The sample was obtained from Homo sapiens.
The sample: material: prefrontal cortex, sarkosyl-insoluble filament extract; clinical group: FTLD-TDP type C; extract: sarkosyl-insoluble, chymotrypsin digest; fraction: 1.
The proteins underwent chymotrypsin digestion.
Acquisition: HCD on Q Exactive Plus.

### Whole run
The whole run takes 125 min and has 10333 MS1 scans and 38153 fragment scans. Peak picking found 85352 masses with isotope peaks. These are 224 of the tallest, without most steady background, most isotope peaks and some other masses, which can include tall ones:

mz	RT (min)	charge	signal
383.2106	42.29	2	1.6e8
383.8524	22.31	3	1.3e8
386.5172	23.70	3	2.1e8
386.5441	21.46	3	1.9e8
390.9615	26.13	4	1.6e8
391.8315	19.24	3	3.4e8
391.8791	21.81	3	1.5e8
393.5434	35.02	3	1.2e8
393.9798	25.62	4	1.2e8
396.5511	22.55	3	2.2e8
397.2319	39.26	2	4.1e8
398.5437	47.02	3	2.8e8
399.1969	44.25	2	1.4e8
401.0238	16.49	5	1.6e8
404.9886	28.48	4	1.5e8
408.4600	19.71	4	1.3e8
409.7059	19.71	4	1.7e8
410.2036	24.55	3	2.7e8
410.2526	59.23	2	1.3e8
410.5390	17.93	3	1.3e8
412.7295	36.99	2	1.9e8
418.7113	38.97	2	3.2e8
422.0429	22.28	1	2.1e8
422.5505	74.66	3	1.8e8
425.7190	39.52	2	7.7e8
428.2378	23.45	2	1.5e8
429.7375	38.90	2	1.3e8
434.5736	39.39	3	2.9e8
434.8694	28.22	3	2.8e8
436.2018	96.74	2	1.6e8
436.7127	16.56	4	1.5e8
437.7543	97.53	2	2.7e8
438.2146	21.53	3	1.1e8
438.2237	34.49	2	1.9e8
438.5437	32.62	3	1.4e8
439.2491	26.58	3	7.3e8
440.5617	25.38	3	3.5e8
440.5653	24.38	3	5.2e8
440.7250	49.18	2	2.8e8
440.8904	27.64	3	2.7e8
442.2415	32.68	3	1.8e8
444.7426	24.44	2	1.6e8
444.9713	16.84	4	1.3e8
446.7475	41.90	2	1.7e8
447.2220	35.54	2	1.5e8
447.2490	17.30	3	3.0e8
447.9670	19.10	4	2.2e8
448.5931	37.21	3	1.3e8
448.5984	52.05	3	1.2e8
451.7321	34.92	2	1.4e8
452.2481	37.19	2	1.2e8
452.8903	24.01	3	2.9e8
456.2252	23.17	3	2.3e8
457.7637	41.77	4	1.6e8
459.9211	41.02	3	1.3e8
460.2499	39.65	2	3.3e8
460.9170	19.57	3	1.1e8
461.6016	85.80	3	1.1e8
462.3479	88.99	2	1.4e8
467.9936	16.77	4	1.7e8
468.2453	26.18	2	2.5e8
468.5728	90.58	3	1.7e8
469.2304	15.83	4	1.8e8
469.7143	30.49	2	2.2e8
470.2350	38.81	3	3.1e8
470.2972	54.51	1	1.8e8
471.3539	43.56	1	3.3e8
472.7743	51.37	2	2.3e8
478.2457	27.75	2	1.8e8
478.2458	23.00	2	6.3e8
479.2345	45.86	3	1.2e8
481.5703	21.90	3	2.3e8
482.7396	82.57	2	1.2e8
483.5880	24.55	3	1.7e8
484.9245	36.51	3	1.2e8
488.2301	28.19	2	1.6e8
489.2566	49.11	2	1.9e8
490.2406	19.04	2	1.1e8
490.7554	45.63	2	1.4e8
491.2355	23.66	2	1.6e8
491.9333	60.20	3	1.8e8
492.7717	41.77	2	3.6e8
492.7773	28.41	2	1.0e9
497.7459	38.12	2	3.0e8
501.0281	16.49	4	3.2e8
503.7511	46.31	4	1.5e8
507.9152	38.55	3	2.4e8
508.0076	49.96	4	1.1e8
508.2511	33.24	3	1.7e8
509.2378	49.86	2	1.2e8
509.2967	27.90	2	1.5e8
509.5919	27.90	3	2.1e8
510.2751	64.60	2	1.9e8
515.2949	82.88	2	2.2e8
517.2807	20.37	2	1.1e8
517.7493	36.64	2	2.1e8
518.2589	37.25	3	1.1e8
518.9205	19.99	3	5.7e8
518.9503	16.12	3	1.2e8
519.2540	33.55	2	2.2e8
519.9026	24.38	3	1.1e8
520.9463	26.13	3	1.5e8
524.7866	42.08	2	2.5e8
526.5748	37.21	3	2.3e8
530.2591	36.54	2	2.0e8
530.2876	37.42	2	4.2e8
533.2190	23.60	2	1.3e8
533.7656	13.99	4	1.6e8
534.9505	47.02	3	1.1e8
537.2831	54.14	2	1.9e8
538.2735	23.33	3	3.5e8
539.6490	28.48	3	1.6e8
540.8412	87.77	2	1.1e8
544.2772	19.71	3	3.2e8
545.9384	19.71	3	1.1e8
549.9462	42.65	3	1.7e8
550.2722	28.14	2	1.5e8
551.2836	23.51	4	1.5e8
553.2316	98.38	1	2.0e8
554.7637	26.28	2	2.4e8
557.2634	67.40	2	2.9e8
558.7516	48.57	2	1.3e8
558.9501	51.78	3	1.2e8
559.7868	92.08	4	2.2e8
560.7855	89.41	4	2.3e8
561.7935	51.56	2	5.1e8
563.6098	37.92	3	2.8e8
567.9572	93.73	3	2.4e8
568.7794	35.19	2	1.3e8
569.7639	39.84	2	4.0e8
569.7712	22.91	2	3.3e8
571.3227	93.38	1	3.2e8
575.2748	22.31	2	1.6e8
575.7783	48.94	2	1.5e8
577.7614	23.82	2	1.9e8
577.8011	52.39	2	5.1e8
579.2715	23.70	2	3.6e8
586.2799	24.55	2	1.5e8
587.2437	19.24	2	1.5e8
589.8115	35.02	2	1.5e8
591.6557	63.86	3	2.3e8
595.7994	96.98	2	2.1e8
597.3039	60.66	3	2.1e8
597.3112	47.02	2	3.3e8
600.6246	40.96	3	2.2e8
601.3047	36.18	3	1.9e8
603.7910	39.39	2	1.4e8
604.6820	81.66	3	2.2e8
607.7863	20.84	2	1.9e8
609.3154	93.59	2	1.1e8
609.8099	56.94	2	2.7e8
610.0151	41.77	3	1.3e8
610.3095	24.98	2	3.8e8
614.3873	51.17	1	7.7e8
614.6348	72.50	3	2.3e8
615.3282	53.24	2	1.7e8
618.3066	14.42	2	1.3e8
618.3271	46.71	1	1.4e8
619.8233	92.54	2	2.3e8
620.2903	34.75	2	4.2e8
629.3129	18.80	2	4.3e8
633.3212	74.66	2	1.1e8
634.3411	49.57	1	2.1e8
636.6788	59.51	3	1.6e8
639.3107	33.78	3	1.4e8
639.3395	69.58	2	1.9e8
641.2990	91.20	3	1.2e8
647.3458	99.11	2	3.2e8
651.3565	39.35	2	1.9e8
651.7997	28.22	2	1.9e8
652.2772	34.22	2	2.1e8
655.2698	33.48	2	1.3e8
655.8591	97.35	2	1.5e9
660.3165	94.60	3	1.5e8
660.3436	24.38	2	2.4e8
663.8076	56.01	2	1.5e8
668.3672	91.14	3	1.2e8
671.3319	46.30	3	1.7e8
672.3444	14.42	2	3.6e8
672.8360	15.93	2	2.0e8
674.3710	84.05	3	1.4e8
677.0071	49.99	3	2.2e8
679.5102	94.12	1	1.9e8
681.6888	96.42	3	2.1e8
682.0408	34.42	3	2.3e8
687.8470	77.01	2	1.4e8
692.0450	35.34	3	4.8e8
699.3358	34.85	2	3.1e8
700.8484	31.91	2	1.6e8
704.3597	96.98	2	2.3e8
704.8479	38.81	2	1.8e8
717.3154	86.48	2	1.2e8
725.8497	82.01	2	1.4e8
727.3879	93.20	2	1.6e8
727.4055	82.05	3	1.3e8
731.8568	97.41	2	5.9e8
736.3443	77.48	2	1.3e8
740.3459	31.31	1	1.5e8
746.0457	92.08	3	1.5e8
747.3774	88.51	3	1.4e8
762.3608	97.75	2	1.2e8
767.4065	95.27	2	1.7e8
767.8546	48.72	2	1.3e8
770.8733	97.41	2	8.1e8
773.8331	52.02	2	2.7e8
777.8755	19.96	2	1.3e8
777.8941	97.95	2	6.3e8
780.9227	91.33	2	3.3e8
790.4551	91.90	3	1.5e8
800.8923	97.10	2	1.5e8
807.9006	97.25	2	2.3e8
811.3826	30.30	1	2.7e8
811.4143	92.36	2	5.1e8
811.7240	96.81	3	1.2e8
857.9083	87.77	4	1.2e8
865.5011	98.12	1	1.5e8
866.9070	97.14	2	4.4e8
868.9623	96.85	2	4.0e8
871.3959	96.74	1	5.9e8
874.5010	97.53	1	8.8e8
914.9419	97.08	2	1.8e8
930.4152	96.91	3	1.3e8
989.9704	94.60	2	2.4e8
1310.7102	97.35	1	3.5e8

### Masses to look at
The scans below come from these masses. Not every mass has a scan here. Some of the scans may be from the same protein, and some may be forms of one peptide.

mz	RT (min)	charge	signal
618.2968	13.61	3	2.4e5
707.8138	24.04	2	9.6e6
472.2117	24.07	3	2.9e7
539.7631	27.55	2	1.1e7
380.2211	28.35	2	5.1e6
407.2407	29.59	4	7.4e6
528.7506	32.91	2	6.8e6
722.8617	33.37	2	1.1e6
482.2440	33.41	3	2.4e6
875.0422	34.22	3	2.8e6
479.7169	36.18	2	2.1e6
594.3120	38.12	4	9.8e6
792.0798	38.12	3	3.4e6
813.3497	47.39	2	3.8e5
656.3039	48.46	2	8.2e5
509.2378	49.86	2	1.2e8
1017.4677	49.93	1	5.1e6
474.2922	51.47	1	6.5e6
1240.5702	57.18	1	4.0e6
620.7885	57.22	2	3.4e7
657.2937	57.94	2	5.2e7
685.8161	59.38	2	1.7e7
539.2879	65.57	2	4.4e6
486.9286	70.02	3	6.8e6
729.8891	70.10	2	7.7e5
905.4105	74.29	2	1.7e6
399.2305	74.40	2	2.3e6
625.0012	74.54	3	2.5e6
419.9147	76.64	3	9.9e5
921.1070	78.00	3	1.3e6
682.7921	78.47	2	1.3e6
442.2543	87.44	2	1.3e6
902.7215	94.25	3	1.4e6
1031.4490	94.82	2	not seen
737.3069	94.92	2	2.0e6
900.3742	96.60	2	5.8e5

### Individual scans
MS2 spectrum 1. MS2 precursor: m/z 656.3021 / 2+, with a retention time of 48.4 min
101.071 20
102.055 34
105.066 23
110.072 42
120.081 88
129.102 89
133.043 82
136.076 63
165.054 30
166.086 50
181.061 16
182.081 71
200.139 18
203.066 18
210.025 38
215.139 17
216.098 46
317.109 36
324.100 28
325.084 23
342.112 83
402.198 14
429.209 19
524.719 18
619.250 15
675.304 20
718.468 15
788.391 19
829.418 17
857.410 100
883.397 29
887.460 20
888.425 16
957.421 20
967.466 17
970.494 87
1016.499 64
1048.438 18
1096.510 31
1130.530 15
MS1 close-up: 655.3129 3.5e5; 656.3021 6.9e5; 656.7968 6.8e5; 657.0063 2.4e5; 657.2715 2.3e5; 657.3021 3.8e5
Peak identities:
* 182.08 = y1
* 342.11 = y2
* 967.47 = y7
* 1096.51 = y8
* 216.10 = b2
* 857.41 = b7
* 429.21 = b7++
* 970.49 = b8
* 1130.53 = b9
* 324.10 = y2-H2O
* 829.42 = a7
* 101.07 = imm. Q
* 102.06 = imm. E
* 133.04 = imm. C(cam)
* 136.08 = imm. Y
Best candidate: SQEIRNEIC(cam)Y
Assignment confidence: very high

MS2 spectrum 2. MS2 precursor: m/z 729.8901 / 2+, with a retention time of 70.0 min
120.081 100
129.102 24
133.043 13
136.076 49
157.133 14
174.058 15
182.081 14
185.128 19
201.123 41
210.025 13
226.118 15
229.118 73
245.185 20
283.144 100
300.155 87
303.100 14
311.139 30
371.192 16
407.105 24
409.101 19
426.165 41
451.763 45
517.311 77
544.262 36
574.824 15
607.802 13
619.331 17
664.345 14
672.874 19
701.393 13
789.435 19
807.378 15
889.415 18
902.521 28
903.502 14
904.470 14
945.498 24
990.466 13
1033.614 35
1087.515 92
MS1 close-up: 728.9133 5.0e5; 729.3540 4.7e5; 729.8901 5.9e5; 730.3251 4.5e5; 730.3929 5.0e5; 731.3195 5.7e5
Peak identities:
* 245.19 = y2
* 1033.61 = y9
* 517.31 = y9++
* 574.82 = y10++
* 311.14 = b2
* 426.17 = b3
* 607.80 = b10++
* 664.35 = b11++
* 283.14 = a2
* 619.33 = internal PQQHK
* 120.08 = imm. F
* 136.08 = imm. Y
Best candidate: FYDPQQHKVALL
Assignment confidence: high
Probably co-isolated: DLAAPTAEEAQRW (2+), giving b2 229.12, b3 300.16, b4 371.19, y7 889.42, y8 990.47, y9 1087.52

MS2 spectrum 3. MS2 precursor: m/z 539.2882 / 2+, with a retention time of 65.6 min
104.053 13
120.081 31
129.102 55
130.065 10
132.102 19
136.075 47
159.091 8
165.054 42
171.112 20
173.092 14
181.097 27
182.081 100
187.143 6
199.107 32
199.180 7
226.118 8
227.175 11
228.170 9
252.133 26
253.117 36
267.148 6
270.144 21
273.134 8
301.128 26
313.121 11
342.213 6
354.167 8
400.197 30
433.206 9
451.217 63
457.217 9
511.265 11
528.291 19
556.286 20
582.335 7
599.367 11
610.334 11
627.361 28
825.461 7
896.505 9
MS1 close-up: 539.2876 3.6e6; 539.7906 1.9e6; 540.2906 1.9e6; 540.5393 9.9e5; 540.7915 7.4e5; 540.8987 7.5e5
Peak identities:
* 182.08 = y1
* 253.12 = y2
* 354.17 = y3
* 451.22 = y4
* 228.17 = b2
* 342.21 = b3
* 528.29 = b4
* 627.36 = b5
* 825.46 = b7
* 896.51 = b8
* 433.21 = y4-H2O
* 511.27 = b4-NH3
* 610.33 = b5-NH3
* 599.37 = a5
* 171.11 = internal PT-CO
* 173.09 = internal TA
* 181.10 = internal PT-H2O
* 199.11 = internal PT
* 252.13 = internal PTA-H2O
* 270.14 = internal PTA
* 273.13 = internal NW-CO
* 301.13 = internal NW
* 400.20 = internal NWV
* 136.08 = imm. Y
* 159.09 = imm. W
Best candidate: VKNWVPTAY
Assignment confidence: very high

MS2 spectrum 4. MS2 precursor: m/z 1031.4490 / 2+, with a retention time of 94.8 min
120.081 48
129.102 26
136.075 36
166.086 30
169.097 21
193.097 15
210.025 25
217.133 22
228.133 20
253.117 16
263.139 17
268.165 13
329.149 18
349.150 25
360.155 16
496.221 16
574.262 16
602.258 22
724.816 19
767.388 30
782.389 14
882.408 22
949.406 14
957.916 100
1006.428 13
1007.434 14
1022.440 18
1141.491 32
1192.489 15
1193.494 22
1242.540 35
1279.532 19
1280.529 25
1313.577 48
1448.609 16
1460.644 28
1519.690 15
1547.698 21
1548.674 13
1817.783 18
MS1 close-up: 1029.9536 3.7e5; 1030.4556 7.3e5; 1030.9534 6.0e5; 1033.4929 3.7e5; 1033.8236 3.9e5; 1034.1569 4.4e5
Peak identities:
* 166.09 = y1
* 767.39 = y6
* 882.41 = y7
* 1141.49 = y10
* 1242.54 = y11
* 1313.58 = y12
* 1460.64 = y13
* 1817.78 = y17
* 957.92 = y18++
* 360.16 = b3
* 602.26 = b6
* 949.41 = y18-NH3++
* 217.13 = a2
* 574.26 = a6
* 1022.44 = precursor-H2O++
* 120.08 = imm. F
Best candidate: FPN(deam)GNAFATGSDDATC(cam)RLF
Assignment confidence: high

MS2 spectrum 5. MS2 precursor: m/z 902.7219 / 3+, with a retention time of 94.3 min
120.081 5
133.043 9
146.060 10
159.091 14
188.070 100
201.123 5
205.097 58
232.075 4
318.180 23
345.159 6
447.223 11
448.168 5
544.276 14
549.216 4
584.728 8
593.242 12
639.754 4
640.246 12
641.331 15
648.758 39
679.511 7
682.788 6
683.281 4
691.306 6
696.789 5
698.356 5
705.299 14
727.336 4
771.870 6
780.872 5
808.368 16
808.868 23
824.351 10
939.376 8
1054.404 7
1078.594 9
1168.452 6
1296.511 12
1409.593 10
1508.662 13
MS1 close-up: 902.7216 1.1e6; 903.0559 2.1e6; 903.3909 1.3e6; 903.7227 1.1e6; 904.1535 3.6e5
Peak identities:
* 205.10 = y1
* 318.18 = y2
* 824.35 = b6
* 939.38 = b7
* 1054.40 = b8
* 1168.45 = b9
* 584.73 = b9++
* 1296.51 = b10
* 648.76 = b10++
* 1409.59 = b11
* 705.30 = b11++
* 1508.66 = b12
* 639.75 = b10-H2O++
* 640.25 = b10-NH3++
* 696.79 = b11-NH3++
* 201.12 = internal VT
* 232.08 = internal C(cam)A
* 345.16 = internal C(cam)AL
* 120.08 = imm. F
* 133.04 = imm. C(cam)
* 159.09 = imm. W
Best candidate: SC(cam)C(cam)RFLDDNQIVTSSGDTTC(cam)ALW
Assignment confidence: high

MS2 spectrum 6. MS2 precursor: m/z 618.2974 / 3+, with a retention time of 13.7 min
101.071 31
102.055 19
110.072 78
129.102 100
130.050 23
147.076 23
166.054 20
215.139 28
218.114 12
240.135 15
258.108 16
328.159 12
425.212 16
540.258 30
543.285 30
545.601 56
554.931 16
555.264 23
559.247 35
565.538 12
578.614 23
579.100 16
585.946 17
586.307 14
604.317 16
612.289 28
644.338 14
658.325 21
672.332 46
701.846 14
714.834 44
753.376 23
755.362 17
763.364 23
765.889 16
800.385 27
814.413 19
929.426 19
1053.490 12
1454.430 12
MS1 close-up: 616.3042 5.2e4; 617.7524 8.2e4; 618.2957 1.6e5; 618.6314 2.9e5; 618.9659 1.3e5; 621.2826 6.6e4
Peak identities:
* 328.16 = y3
* 425.21 = y4
* 1053.49 = y9
* 559.25 = b5
* 672.33 = b6
* 800.39 = b7
* 929.43 = b8
* 714.83 = b12++
* 763.36 = b13++
* 102.06 = y1-H2O
* 612.29 = precursor-H2O+++
* 101.07 = imm. Q
* 110.07 = imm. H
Best candidate: RESEGLQEQKENPHAT
Assignment confidence: high

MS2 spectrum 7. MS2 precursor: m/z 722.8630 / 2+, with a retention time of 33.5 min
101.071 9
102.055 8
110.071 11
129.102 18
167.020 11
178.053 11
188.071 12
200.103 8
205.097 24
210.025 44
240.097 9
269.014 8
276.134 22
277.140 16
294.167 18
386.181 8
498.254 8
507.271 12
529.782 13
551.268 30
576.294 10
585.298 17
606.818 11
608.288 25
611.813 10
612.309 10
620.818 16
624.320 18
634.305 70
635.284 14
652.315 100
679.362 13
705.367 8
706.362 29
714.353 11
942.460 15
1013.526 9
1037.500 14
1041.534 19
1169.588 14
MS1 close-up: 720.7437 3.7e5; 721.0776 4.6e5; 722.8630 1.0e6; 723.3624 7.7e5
Peak identities:
* 205.10 = y1
* 276.13 = y2
* 942.46 = b8
* 1041.53 = b9
* 1169.59 = b10
* 585.30 = b10++
* 620.82 = b11++
* 386.18 = y3-H2O
* 240.10 = b2-H2O
* 576.29 = b10-H2O++
* 611.81 = b11-H2O++
* 612.31 = b11-NH3++
* 102.06 = a1
* 714.35 = precursor-NH3++
* 101.07 = imm. Q
Best candidate: EQARKAEEVQAW
Assignment confidence: high

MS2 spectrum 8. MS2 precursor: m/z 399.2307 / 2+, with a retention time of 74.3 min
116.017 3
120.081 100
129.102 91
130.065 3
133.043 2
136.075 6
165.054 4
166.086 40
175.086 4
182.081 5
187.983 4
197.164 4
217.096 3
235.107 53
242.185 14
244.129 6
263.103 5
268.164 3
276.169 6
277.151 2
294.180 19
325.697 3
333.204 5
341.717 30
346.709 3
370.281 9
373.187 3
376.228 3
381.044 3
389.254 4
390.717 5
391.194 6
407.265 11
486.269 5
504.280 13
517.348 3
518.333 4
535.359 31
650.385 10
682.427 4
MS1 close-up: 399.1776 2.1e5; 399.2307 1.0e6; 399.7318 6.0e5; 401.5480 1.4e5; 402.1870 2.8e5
Peak identities:
* 166.09 = y1
* 294.18 = y2
* 407.27 = y3
* 650.39 = y6
* 325.70 = y6++
* 235.11 = b2
* 391.19 = b4
* 504.28 = b5
* 276.17 = y2-H2O
* 277.15 = y2-NH3
* 389.25 = y3-H2O
* 217.10 = b2-H2O
* 373.19 = b4-H2O
* 486.27 = b5-H2O
* 390.72 = precursor-NH3++
* 242.19 = internal LK
* 244.13 = internal SVG
* 120.08 = imm. F
Best candidate: FSVGLKF
Assignment confidence: very high

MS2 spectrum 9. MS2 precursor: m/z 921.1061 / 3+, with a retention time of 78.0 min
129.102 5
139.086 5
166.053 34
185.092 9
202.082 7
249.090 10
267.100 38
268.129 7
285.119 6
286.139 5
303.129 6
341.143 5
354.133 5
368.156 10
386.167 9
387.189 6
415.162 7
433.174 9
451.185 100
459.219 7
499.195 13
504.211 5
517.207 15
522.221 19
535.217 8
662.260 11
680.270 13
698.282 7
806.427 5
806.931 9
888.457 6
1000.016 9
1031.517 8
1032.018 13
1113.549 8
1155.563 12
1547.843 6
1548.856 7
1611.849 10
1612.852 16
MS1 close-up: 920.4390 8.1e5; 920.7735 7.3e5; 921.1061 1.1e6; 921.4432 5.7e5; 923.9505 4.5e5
Peak identities: no ion series assigned
Best candidate: unidentified

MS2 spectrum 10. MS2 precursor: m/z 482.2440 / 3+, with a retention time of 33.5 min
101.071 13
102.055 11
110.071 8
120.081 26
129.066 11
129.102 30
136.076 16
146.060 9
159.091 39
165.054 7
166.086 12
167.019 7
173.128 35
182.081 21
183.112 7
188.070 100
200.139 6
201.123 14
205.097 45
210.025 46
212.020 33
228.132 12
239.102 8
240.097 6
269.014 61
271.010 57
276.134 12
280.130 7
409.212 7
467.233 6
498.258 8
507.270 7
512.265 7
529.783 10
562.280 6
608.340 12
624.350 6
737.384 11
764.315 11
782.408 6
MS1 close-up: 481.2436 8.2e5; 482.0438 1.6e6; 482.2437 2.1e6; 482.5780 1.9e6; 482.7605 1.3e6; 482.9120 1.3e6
Peak identities:
* 205.10 = y1
* 276.13 = y2
* 240.10 = b2-H2O
* 467.23 = b4-H2O
* 512.27 = b9-H2O++
* 102.06 = a1
* 101.07 = imm. Q
* 159.09 = imm. W
Best candidate: EQARKAEEVQAW
Assignment confidence: low

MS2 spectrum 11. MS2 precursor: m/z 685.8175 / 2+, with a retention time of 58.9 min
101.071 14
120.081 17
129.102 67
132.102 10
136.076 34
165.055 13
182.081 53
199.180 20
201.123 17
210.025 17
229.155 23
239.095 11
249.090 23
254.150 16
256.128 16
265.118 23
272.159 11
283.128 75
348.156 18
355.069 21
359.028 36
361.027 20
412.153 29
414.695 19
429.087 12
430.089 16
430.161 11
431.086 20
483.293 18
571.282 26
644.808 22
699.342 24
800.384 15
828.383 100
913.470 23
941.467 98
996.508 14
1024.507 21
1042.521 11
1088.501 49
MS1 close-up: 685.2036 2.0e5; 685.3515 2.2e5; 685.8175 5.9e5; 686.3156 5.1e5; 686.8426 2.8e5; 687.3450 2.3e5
Peak identities:
* 182.08 = y1
* 283.13 = y2
* 430.16 = y3
* 571.28 = b5
* 699.34 = b6
* 828.38 = b7
* 414.70 = b7++
* 941.47 = b8
* 1088.50 = b9
* 265.12 = y2-H2O
* 412.15 = y3-H2O
* 1024.51 = b9-CH4SO
* 201.12 = a2
* 800.38 = a7
* 913.47 = a8
* 249.09 = internal M(ox)T
* 101.07 = imm. Q
* 136.08 = imm. Y
Best candidate: DLRADQELM(ox)TY
Assignment confidence: very high

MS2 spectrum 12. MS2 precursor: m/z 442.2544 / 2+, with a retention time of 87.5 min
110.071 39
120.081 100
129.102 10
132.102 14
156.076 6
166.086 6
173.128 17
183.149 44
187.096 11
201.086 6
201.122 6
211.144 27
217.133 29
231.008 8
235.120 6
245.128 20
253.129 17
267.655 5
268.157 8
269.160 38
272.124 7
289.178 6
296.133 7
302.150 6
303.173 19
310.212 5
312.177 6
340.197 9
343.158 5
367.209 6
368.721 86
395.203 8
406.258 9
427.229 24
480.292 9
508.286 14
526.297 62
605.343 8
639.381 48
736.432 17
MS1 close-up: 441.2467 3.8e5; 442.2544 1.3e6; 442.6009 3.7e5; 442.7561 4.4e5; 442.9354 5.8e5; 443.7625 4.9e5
Peak identities:
* 132.10 = y1
* 269.16 = y2
* 340.20 = y3
* 427.23 = y4
* 526.30 = y5
* 639.38 = y6
* 736.43 = y7
* 368.72 = y7++
* 245.13 = b2
* 508.29 = y5-H2O
* 217.13 = a2
* 183.15 = internal PL-CO
* 211.14 = internal PL
* 296.13 = internal SAH
* 310.21 = internal PLV
* 395.20 = internal VSAH
* 605.34 = internal PLVSAH
* 110.07 = imm. H
* 120.08 = imm. F
Best candidate: FPLVSAHL
Assignment confidence: very high

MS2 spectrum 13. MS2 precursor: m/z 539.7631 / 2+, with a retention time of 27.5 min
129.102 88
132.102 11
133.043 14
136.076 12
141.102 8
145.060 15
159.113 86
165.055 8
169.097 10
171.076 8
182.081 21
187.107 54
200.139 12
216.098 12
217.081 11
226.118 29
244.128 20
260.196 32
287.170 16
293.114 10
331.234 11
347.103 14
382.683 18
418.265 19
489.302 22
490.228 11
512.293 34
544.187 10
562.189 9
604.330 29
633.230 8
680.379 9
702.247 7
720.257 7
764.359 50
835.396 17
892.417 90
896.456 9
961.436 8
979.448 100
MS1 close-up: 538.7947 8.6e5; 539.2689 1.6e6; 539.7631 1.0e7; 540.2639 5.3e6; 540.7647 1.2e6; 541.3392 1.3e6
Peak identities:
* 132.10 = y1
* 260.20 = y2
* 331.23 = y3
* 418.27 = y4
* 489.30 = y5
* 604.33 = y6
* 764.36 = y7
* 382.68 = y7++
* 835.40 = y8
* 892.42 = y9
* 979.45 = y10
* 490.23 = y10++
* 187.11 = b2
* 244.13 = b3
* 961.44 = y10-H2O
* 169.10 = b2-H2O
* 226.12 = b3-H2O
* 159.11 = a2
* 145.06 = internal SG
* 200.14 = internal AK
* 216.10 = internal SGA
* 287.17 = internal SAK
* 347.10 = internal AC(cam)D
* 133.04 = imm. C(cam)
Best candidate: VSGAC(cam)DASAKL
Assignment confidence: very high

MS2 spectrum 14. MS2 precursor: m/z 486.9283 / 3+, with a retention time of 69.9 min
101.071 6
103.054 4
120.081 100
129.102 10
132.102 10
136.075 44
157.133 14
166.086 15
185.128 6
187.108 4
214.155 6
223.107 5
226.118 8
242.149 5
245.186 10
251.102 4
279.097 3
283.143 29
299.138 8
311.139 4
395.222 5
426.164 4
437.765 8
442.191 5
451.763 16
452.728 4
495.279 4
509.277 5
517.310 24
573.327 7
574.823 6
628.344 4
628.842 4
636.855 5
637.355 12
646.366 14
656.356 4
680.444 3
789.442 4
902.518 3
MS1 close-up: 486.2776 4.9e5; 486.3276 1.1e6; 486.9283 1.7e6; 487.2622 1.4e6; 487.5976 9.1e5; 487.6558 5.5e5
Same neutral mass as scan 2, at another charge and at about the same time. The peaks in common include that scan's b2, b3, y2, y9++ and y10++.
Peak identities:
* 132.10 = y1
* 245.19 = y2
* 680.44 = y6
* 517.31 = y9++
* 574.82 = y10++
* 656.36 = y11++
* 311.14 = b2
* 426.16 = b3
* 283.14 = a2
* 157.13 = internal AL-CO
* 185.13 = internal AL
* 226.12 = internal PQ
* 251.10 = internal YD-CO
* 279.10 = internal YD
* 101.07 = imm. Q
* 120.08 = imm. F
* 136.08 = imm. Y
Best candidate: FYDPQQHKVALL
Assignment confidence: very high

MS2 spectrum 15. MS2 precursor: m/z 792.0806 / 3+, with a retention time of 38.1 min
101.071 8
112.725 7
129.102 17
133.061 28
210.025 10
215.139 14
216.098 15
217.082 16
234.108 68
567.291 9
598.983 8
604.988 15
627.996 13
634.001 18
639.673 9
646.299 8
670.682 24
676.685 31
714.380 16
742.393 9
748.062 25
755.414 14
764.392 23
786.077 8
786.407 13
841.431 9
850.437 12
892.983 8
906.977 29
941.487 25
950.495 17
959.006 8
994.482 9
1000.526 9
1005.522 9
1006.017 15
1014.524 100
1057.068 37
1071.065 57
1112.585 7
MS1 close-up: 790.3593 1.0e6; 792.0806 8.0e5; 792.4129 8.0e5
Peak identities:
* 133.06 = y1
* 234.11 = y2
* 755.41 = b6
* 764.39 = b13++
* 850.44 = b15++
* 906.98 = b16++
* 950.50 = b17++
* 1014.52 = b18++
* 1071.07 = b19++
* 216.10 = y2-H2O
* 217.08 = y2-NH3
* 841.43 = b15-H2O++
* 941.49 = b17-H2O++
* 1005.52 = b18-H2O++
* 1006.02 = b18-NH3++
* 1112.59 = b20-H2O++
* 786.08 = precursor-H2O+++
* 786.41 = precursor-NH3+++
* 215.14 = internal TL
* 101.07 = imm. Q
Best candidate: KNQIRDARKAC(cam)ADATLSQITN
Assignment confidence: high

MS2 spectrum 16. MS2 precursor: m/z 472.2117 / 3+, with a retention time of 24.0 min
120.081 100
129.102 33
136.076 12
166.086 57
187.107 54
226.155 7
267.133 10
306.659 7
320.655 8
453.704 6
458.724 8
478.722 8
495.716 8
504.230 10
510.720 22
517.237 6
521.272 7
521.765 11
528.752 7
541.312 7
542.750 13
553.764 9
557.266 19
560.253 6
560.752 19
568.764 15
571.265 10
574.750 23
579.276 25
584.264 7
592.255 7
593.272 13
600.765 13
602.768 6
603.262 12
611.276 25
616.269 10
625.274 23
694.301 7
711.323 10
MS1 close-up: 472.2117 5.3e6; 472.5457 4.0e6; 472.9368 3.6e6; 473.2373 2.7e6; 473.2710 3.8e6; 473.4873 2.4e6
Peak identities:
* 166.09 = y1
* 267.13 = y2
* 711.32 = y5
* 600.77 = y9++
* 557.27 = b5
* 510.72 = b8++
* 574.75 = b9++
* 625.27 = b10++
* 694.30 = y5-NH3
* 568.76 = y9-CH4SO++
* 592.26 = y9-NH3++
* 616.27 = b10-H2O++
* 187.11 = a2
* 120.08 = imm. F
Best candidate: DVREGM(ox)C(cam)RQTF
Assignment confidence: high
Other candidates: DVRDSMC(cam)RQTF, very low

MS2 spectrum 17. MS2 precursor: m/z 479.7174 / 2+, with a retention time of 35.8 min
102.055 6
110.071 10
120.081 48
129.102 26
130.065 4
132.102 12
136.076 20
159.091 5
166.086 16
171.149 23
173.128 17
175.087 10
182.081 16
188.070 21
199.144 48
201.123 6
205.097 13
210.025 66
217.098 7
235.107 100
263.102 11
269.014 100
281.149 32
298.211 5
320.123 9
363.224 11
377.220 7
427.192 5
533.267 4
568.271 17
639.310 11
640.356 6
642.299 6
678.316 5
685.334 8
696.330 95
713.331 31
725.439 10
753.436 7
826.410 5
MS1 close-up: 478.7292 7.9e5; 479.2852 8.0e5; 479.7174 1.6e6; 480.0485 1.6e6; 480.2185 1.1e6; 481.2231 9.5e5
Peak identities:
* 182.08 = y1
* 568.27 = y4
* 639.31 = y5
* 696.33 = y6
* 263.10 = b2
* 320.12 = b3
* 678.32 = y6-H2O
* 235.11 = a2
* 102.06 = imm. E
* 120.08 = imm. F
* 136.08 = imm. Y
Best candidate: DFGATREY
Assignment confidence: high

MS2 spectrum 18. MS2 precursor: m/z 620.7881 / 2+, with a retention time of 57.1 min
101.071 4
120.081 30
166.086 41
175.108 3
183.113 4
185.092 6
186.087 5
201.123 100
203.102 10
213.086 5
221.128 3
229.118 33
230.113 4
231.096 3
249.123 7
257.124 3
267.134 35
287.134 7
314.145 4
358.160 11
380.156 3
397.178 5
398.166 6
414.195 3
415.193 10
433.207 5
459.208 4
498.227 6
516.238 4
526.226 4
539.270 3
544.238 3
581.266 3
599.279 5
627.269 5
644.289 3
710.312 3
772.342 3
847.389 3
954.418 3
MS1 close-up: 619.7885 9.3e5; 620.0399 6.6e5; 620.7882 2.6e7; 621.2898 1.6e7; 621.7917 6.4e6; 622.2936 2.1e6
Peak identities:
* 166.09 = y1
* 267.13 = y2
* 229.12 = b2
* 358.16 = b3
* 459.21 = b4
* 644.29 = b6
* 772.34 = b7
* 249.12 = y2-H2O
* 201.12 = a2
* 175.11 = internal TT-CO
* 185.09 = internal TT-H2O
* 186.09 = internal GQ
* 203.10 = internal TT
* 213.09 = internal ET-H2O
* 230.11 = internal QT
* 231.10 = internal ET
* 257.12 = internal QQ
* 287.13 = internal TGQ
* 314.15 = internal GQQ
* 415.19 = internal TGQQ
* 101.07 = imm. Q
* 120.08 = imm. F
Best candidate: DIETGQQTTTF
Assignment confidence: very high

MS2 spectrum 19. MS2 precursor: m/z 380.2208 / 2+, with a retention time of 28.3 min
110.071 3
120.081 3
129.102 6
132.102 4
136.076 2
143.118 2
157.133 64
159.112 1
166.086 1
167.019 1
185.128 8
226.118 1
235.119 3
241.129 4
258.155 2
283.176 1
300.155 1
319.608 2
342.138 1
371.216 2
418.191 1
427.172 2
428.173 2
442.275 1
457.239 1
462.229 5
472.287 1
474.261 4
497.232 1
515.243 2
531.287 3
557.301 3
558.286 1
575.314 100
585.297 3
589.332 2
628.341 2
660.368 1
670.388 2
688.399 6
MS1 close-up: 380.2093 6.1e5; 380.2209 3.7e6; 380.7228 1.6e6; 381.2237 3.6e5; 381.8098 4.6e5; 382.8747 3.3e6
Peak identities:
* 132.10 = y1
* 575.31 = y5
* 688.40 = y6
* 185.13 = b2
* 442.28 = b4
* 628.34 = b6
* 300.16 = y3-H2O
* 457.24 = y4-NH3
* 557.30 = y5-H2O
* 558.29 = y5-NH3
* 670.39 = y6-H2O
* 157.13 = a2
* 371.22 = precursor-H2O++
* 258.16 = internal TR
Best candidate: AITREGL
Assignment confidence: high
Other candidates: ALTREGL, very low; ALTRGEL, very low

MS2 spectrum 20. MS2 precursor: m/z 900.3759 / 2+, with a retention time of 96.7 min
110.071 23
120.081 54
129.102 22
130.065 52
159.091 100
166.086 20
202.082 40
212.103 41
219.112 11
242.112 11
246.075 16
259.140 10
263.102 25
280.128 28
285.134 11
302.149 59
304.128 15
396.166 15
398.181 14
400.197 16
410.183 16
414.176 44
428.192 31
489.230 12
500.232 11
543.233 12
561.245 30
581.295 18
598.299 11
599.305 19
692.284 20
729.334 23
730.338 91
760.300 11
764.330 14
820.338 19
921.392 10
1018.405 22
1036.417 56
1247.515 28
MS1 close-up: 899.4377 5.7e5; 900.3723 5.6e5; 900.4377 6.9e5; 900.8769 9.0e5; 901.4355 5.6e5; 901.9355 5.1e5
Peak identities:
* 166.09 = y1
* 280.13 = y2
* 764.33 = y6
* 414.18 = b3
* 561.25 = b4
* 692.28 = b5
* 820.34 = b6
* 921.39 = b7
* 1036.42 = b8
* 1247.52 = b10
* 263.10 = y2-NH3
* 396.17 = b3-H2O
* 543.23 = b4-H2O
* 1018.41 = b8-H2O
* 202.08 = internal SN
* 212.10 = internal PN
* 285.13 = internal FH
* 398.18 = internal PNW
* 110.07 = imm. H
* 120.08 = imm. F
* 159.09 = imm. W
Best candidate: EFHFMQTDPNWSNF
Assignment confidence: very high

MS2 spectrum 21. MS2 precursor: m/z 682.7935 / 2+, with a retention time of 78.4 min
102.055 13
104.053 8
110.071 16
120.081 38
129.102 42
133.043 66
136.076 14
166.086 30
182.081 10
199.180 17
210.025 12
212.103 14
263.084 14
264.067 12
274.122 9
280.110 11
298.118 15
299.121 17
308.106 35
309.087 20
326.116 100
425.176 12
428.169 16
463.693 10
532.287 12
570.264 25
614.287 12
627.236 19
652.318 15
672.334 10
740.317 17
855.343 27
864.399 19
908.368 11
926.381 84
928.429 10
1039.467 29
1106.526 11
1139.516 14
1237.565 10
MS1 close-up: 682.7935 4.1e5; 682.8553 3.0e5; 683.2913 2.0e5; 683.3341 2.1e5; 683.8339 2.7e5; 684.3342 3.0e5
Peak identities:
* 166.09 = y1
* 326.12 = y2
* 425.18 = b4
* 627.24 = b6
* 740.32 = b7
* 855.34 = b8
* 428.17 = b8++
* 926.38 = b9
* 463.69 = b9++
* 1039.47 = b10
* 308.11 = y2-H2O
* 908.37 = b9-H2O
* 274.12 = internal IC(cam)
* 102.06 = imm. E
* 110.07 = imm. H
* 120.08 = imm. F
* 133.04 = imm. C(cam)
Best candidate: TGHESDIN(deam)AIC(cam)F
Assignment confidence: very high

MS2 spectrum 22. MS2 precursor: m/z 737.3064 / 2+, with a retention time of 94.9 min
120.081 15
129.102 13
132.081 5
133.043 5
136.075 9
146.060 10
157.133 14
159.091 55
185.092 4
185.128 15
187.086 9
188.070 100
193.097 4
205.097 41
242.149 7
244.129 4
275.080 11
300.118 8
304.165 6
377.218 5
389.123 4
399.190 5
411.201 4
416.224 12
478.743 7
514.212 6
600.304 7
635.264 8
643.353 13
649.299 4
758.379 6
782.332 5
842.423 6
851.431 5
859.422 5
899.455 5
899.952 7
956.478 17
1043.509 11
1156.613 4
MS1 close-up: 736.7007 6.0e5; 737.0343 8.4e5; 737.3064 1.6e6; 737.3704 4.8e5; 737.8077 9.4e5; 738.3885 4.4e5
Peak identities:
* 205.10 = y1
* 304.17 = y2
* 185.13 = b2
* 242.15 = b3
* 635.26 = b6
* 782.33 = b7
* 187.09 = y1-H2O
* 157.13 = a2
* 389.12 = internal NC(cam)N
* 120.08 = imm. F
* 133.04 = imm. C(cam)
* 136.08 = imm. Y
* 159.09 = imm. W
Best candidate: LAGYDDFNC(cam)NVW
Assignment confidence: very high

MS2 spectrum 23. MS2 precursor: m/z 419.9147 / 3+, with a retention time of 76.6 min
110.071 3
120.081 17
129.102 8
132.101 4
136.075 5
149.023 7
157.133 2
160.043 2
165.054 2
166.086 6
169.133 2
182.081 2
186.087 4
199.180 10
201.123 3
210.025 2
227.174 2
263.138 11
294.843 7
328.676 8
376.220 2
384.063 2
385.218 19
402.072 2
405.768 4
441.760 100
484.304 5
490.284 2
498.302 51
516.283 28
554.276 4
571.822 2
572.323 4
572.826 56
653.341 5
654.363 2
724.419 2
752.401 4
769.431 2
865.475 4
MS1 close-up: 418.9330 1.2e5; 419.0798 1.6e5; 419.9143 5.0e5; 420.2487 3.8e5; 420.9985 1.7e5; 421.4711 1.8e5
Peak identities:
* 166.09 = y1
* 263.14 = y2
* 376.22 = y3
* 516.28 = y8++
* 572.83 = y9++
* 227.17 = b2
* 441.76 = b7++
* 498.30 = b8++
* 199.18 = a2
* 385.22 = internal VRE
* 120.08 = imm. F
Best candidate: ILVRERDLPF
Assignment confidence: high

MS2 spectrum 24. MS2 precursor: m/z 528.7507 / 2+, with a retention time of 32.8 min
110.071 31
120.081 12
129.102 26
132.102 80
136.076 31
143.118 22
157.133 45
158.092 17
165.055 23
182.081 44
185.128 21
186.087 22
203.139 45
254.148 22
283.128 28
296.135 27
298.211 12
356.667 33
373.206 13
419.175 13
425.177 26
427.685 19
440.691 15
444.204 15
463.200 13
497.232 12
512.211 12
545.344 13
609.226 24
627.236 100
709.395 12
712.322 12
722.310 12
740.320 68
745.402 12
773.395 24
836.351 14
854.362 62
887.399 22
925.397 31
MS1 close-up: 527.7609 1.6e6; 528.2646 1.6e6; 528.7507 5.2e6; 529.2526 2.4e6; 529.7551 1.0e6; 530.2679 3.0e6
Compared with scan 21, the neutral mass is about 308.09 Da lighter. The peaks in common include that scan's b4, b6 and b7.
Peak identities:
* 132.10 = y1
* 203.14 = y2
* 296.14 = b3
* 425.18 = b4
* 512.21 = b5
* 627.24 = b6
* 740.32 = b7
* 854.36 = b8
* 427.69 = b8++
* 925.40 = b9
* 463.20 = b9++
* 185.13 = y2-H2O
* 609.23 = b6-H2O
* 722.31 = b7-H2O
* 836.35 = b8-H2O
* 419.18 = b8-NH3++
* 712.32 = a7
* 158.09 = internal NA-CO
* 186.09 = internal NA
* 110.07 = imm. H
Best candidate: TGHESDINAI
Assignment confidence: very high

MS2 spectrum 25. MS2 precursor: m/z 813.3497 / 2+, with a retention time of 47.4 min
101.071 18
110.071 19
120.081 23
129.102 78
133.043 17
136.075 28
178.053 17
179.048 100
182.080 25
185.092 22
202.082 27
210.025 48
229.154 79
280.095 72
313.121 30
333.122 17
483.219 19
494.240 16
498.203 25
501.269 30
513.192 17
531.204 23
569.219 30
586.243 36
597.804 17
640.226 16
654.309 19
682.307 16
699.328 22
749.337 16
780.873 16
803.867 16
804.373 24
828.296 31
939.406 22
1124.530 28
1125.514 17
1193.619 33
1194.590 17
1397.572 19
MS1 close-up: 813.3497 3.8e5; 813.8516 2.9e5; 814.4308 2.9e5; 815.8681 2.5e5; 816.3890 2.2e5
Peak identities:
* 179.05 = y1
* 280.10 = y2
* 640.23 = y6
* 828.30 = y8
* 1397.57 = y13
* 586.24 = b5
* 699.33 = b6
* 569.22 = b5-NH3
* 682.31 = b6-NH3
* 101.07 = imm. Q
* 133.04 = imm. C(cam)
Best candidate: LDDNQIVTSSGDTTC(cam)
Assignment confidence: very high

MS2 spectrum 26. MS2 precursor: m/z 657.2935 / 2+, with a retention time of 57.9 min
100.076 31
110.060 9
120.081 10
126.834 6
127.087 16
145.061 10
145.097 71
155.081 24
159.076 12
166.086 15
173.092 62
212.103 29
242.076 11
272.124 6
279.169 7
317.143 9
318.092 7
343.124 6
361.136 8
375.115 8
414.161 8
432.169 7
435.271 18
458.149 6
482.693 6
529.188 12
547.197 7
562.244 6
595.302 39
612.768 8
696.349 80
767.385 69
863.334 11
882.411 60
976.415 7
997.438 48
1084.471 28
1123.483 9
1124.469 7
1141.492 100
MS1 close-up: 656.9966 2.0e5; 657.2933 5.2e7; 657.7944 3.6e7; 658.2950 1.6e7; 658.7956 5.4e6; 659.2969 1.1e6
Against scan 4, this peptide measures about 748.31 Da lighter. Recurring here: that scan's y1, y6, y7 and y10.
Peak identities:
* 166.09 = y1
* 279.17 = y2
* 435.27 = y3
* 595.30 = y4
* 696.35 = y5
* 767.39 = y6
* 882.41 = y7
* 997.44 = y8
* 1084.47 = y9
* 1141.49 = y10
* 173.09 = b2
* 317.14 = b4
* 432.17 = b5
* 547.20 = b6
* 1123.48 = y10-H2O
* 1124.47 = y10-NH3
* 562.24 = y10-H2O++
* 612.77 = y11-H2O++
* 155.08 = b2-H2O
* 212.10 = b3-H2O
* 414.16 = b5-H2O
* 529.19 = b6-H2O
* 145.10 = a2
* 145.06 = internal GS
* 159.08 = internal TG
* 318.09 = internal SDD
* 361.14 = internal TGSD
* 375.12 = internal GSDD
* 120.08 = imm. F
Best candidate: ATGSDDATC(cam)RLF
Assignment confidence: very high

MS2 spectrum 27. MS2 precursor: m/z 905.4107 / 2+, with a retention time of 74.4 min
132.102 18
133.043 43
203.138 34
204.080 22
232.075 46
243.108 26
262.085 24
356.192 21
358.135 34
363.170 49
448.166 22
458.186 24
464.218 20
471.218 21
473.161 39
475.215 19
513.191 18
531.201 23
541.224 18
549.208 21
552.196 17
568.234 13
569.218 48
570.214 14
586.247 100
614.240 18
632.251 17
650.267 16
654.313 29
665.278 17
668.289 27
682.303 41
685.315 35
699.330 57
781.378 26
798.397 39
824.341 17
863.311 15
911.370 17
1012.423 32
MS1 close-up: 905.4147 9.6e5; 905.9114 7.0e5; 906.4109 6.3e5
Relative to scan 25, the neutral mass is about 184.12 Da heavier. Shared peaks include scan 25's b5 and b6. Shifted by that mass: scan 25's y1 to 363.17 (y3 here), y2 to 464.22 (y4 here), y6 to 824.34 (y8 here), y8 to 1012.42 (y10 here).
Peak identities:
* 132.10 = y1
* 203.14 = y2
* 363.17 = y3
* 464.22 = y4
* 824.34 = y8
* 911.37 = y9
* 1012.42 = y10
* 458.19 = b4
* 586.25 = b5
* 699.33 = b6
* 798.40 = b7
* 568.23 = b5-H2O
* 569.22 = b5-NH3
* 682.30 = b6-NH3
* 781.38 = b7-NH3
* 204.08 = internal C(cam)A-CO
* 232.08 = internal C(cam)A
* 243.11 = internal NQ
* 262.09 = internal TC(cam)
* 356.19 = internal NQI
* 358.14 = internal DNQ
* 471.22 = internal DNQI
* 473.16 = internal DDNQ
* 133.04 = imm. C(cam)
Best candidate: LDDNQIVTSSGDTTC(cam)AL
Assignment confidence: very high

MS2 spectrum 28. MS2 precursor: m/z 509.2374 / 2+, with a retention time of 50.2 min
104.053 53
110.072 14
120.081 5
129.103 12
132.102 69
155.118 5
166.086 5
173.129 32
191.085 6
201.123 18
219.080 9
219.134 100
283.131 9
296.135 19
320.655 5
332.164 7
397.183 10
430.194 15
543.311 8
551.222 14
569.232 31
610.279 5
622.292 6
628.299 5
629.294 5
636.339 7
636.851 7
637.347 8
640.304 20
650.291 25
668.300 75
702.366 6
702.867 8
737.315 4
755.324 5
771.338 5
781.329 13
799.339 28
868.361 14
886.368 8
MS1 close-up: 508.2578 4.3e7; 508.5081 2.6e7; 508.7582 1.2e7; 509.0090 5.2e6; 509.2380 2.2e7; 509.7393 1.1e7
Peak identities:
* 132.10 = y1
* 219.13 = y2
* 296.14 = b3
* 397.18 = b4
* 569.23 = b6
* 668.30 = b7
* 799.34 = b8
* 886.37 = b9
* 201.12 = y2-H2O
* 332.16 = y3-H2O
* 551.22 = b6-H2O
* 650.29 = b7-H2O
* 781.33 = b8-H2O
* 868.36 = b9-H2O
* 640.30 = a7
* 191.09 = internal MS-CO
* 219.08 = internal MS
* 104.05 = imm. M
* 110.07 = imm. H
Best candidate: TGHTGDVMSL
Assignment confidence: very high

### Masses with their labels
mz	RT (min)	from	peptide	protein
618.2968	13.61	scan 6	RESEGLQEQKENPHAT	TEX10
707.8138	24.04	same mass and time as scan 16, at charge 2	DVREGM(ox)C(cam)RQTF	GNB1
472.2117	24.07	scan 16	DVREGM(ox)C(cam)RQTF	GNB1
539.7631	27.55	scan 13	VSGAC(cam)DASAKL	GNB1
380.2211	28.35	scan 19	AITREGL	MRPS26 (or a close relative)
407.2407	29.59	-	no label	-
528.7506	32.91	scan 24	TGHESDINAI	GNB1 (or a close relative)
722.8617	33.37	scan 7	EQARKAEEVQAW	MRPS26
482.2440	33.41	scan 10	EQARKAEEVQAW (uncertain)	MRPS26, if the peptide is right
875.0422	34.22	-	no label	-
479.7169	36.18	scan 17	DFGATREY	COQ8A
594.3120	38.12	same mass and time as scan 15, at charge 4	KNQIRDARKAC(cam)ADATLSQITN	GNB1
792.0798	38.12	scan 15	KNQIRDARKAC(cam)ADATLSQITN	GNB1
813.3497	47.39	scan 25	LDDNQIVTSSGDTTC(cam)	GNB1
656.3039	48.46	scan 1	SQEIRNEIC(cam)Y	COQ8A
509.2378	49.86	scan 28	TGHTGDVMSL	GNB1
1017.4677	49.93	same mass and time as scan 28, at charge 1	TGHTGDVMSL	GNB1
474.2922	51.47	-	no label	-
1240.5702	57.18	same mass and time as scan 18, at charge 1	DIETGQQTTTF	GNB1
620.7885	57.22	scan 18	DIETGQQTTTF	GNB1
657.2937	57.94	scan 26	ATGSDDATC(cam)RLF	GNB1 (or a close relative)
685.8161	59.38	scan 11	DLRADQELM(ox)TY	GNB1
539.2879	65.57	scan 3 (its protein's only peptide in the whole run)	VKNWVPTAY	UQCR11 (rests on one peptide)
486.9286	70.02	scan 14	FYDPQQHKVALL	COQ8A
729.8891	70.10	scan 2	FYDPQQHKVALL	COQ8A
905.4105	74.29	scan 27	LDDNQIVTSSGDTTC(cam)AL	GNB1
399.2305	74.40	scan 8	FSVGLKF	PON2
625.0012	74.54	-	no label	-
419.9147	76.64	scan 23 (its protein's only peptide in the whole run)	ILVRERDLPF	CASTOR2 (rests on one peptide)
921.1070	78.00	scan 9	no label	-
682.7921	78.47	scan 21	TGHESDIN(deam)AIC(cam)F	GNB1 (or a close relative)
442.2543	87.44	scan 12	FPLVSAHL	TEX10
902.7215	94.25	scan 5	SC(cam)C(cam)RFLDDNQIVTSSGDTTC(cam)ALW	GNB1
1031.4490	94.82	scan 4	FPN(deam)GNAFATGSDDATC(cam)RLF	GNB1
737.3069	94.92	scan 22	LAGYDDFNC(cam)NVW	GNB1 (or a close relative)
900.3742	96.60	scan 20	EFHFMQTDPNWSNF	COQ8A

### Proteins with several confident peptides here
- Scans 1, 2, 14, 17 and 20: 4 peptides of Atypical kinase COQ8A, mitochondrial (COQ8A, Q8NI60). These scans cover residues 460-469 and 481-514 of its 647 residues.
- Scans 4, 5, 11, 13, 15, 16, 18, 21, 22, 24, 25, 26, 27 and 28: 14 peptides of Guanine nucleotide-binding protein G(I)/G(S)/G(T) subunit beta-1 (GNB1, P62873). These scans cover residues 15-35, 147-190, 200-210, 212-264 and 286-297 of its 340 residues. 4 of the peptides could also come from a close relative.
- Scans 6 and 12: 2 peptides of Testis-expressed protein 10 (TEX10, Q9NXF1). These scans cover residues 138-145 and 246-261 of its 929 residues.
- Scans 7 and 19: 2 peptides of Small ribosomal subunit protein mS26 (MRPS26, Q9BYN8). These scans cover residues 138-149 and 190-196 of its 205 residues. 1 of the peptides could also come from a close relative. Scan 10 may belong here too.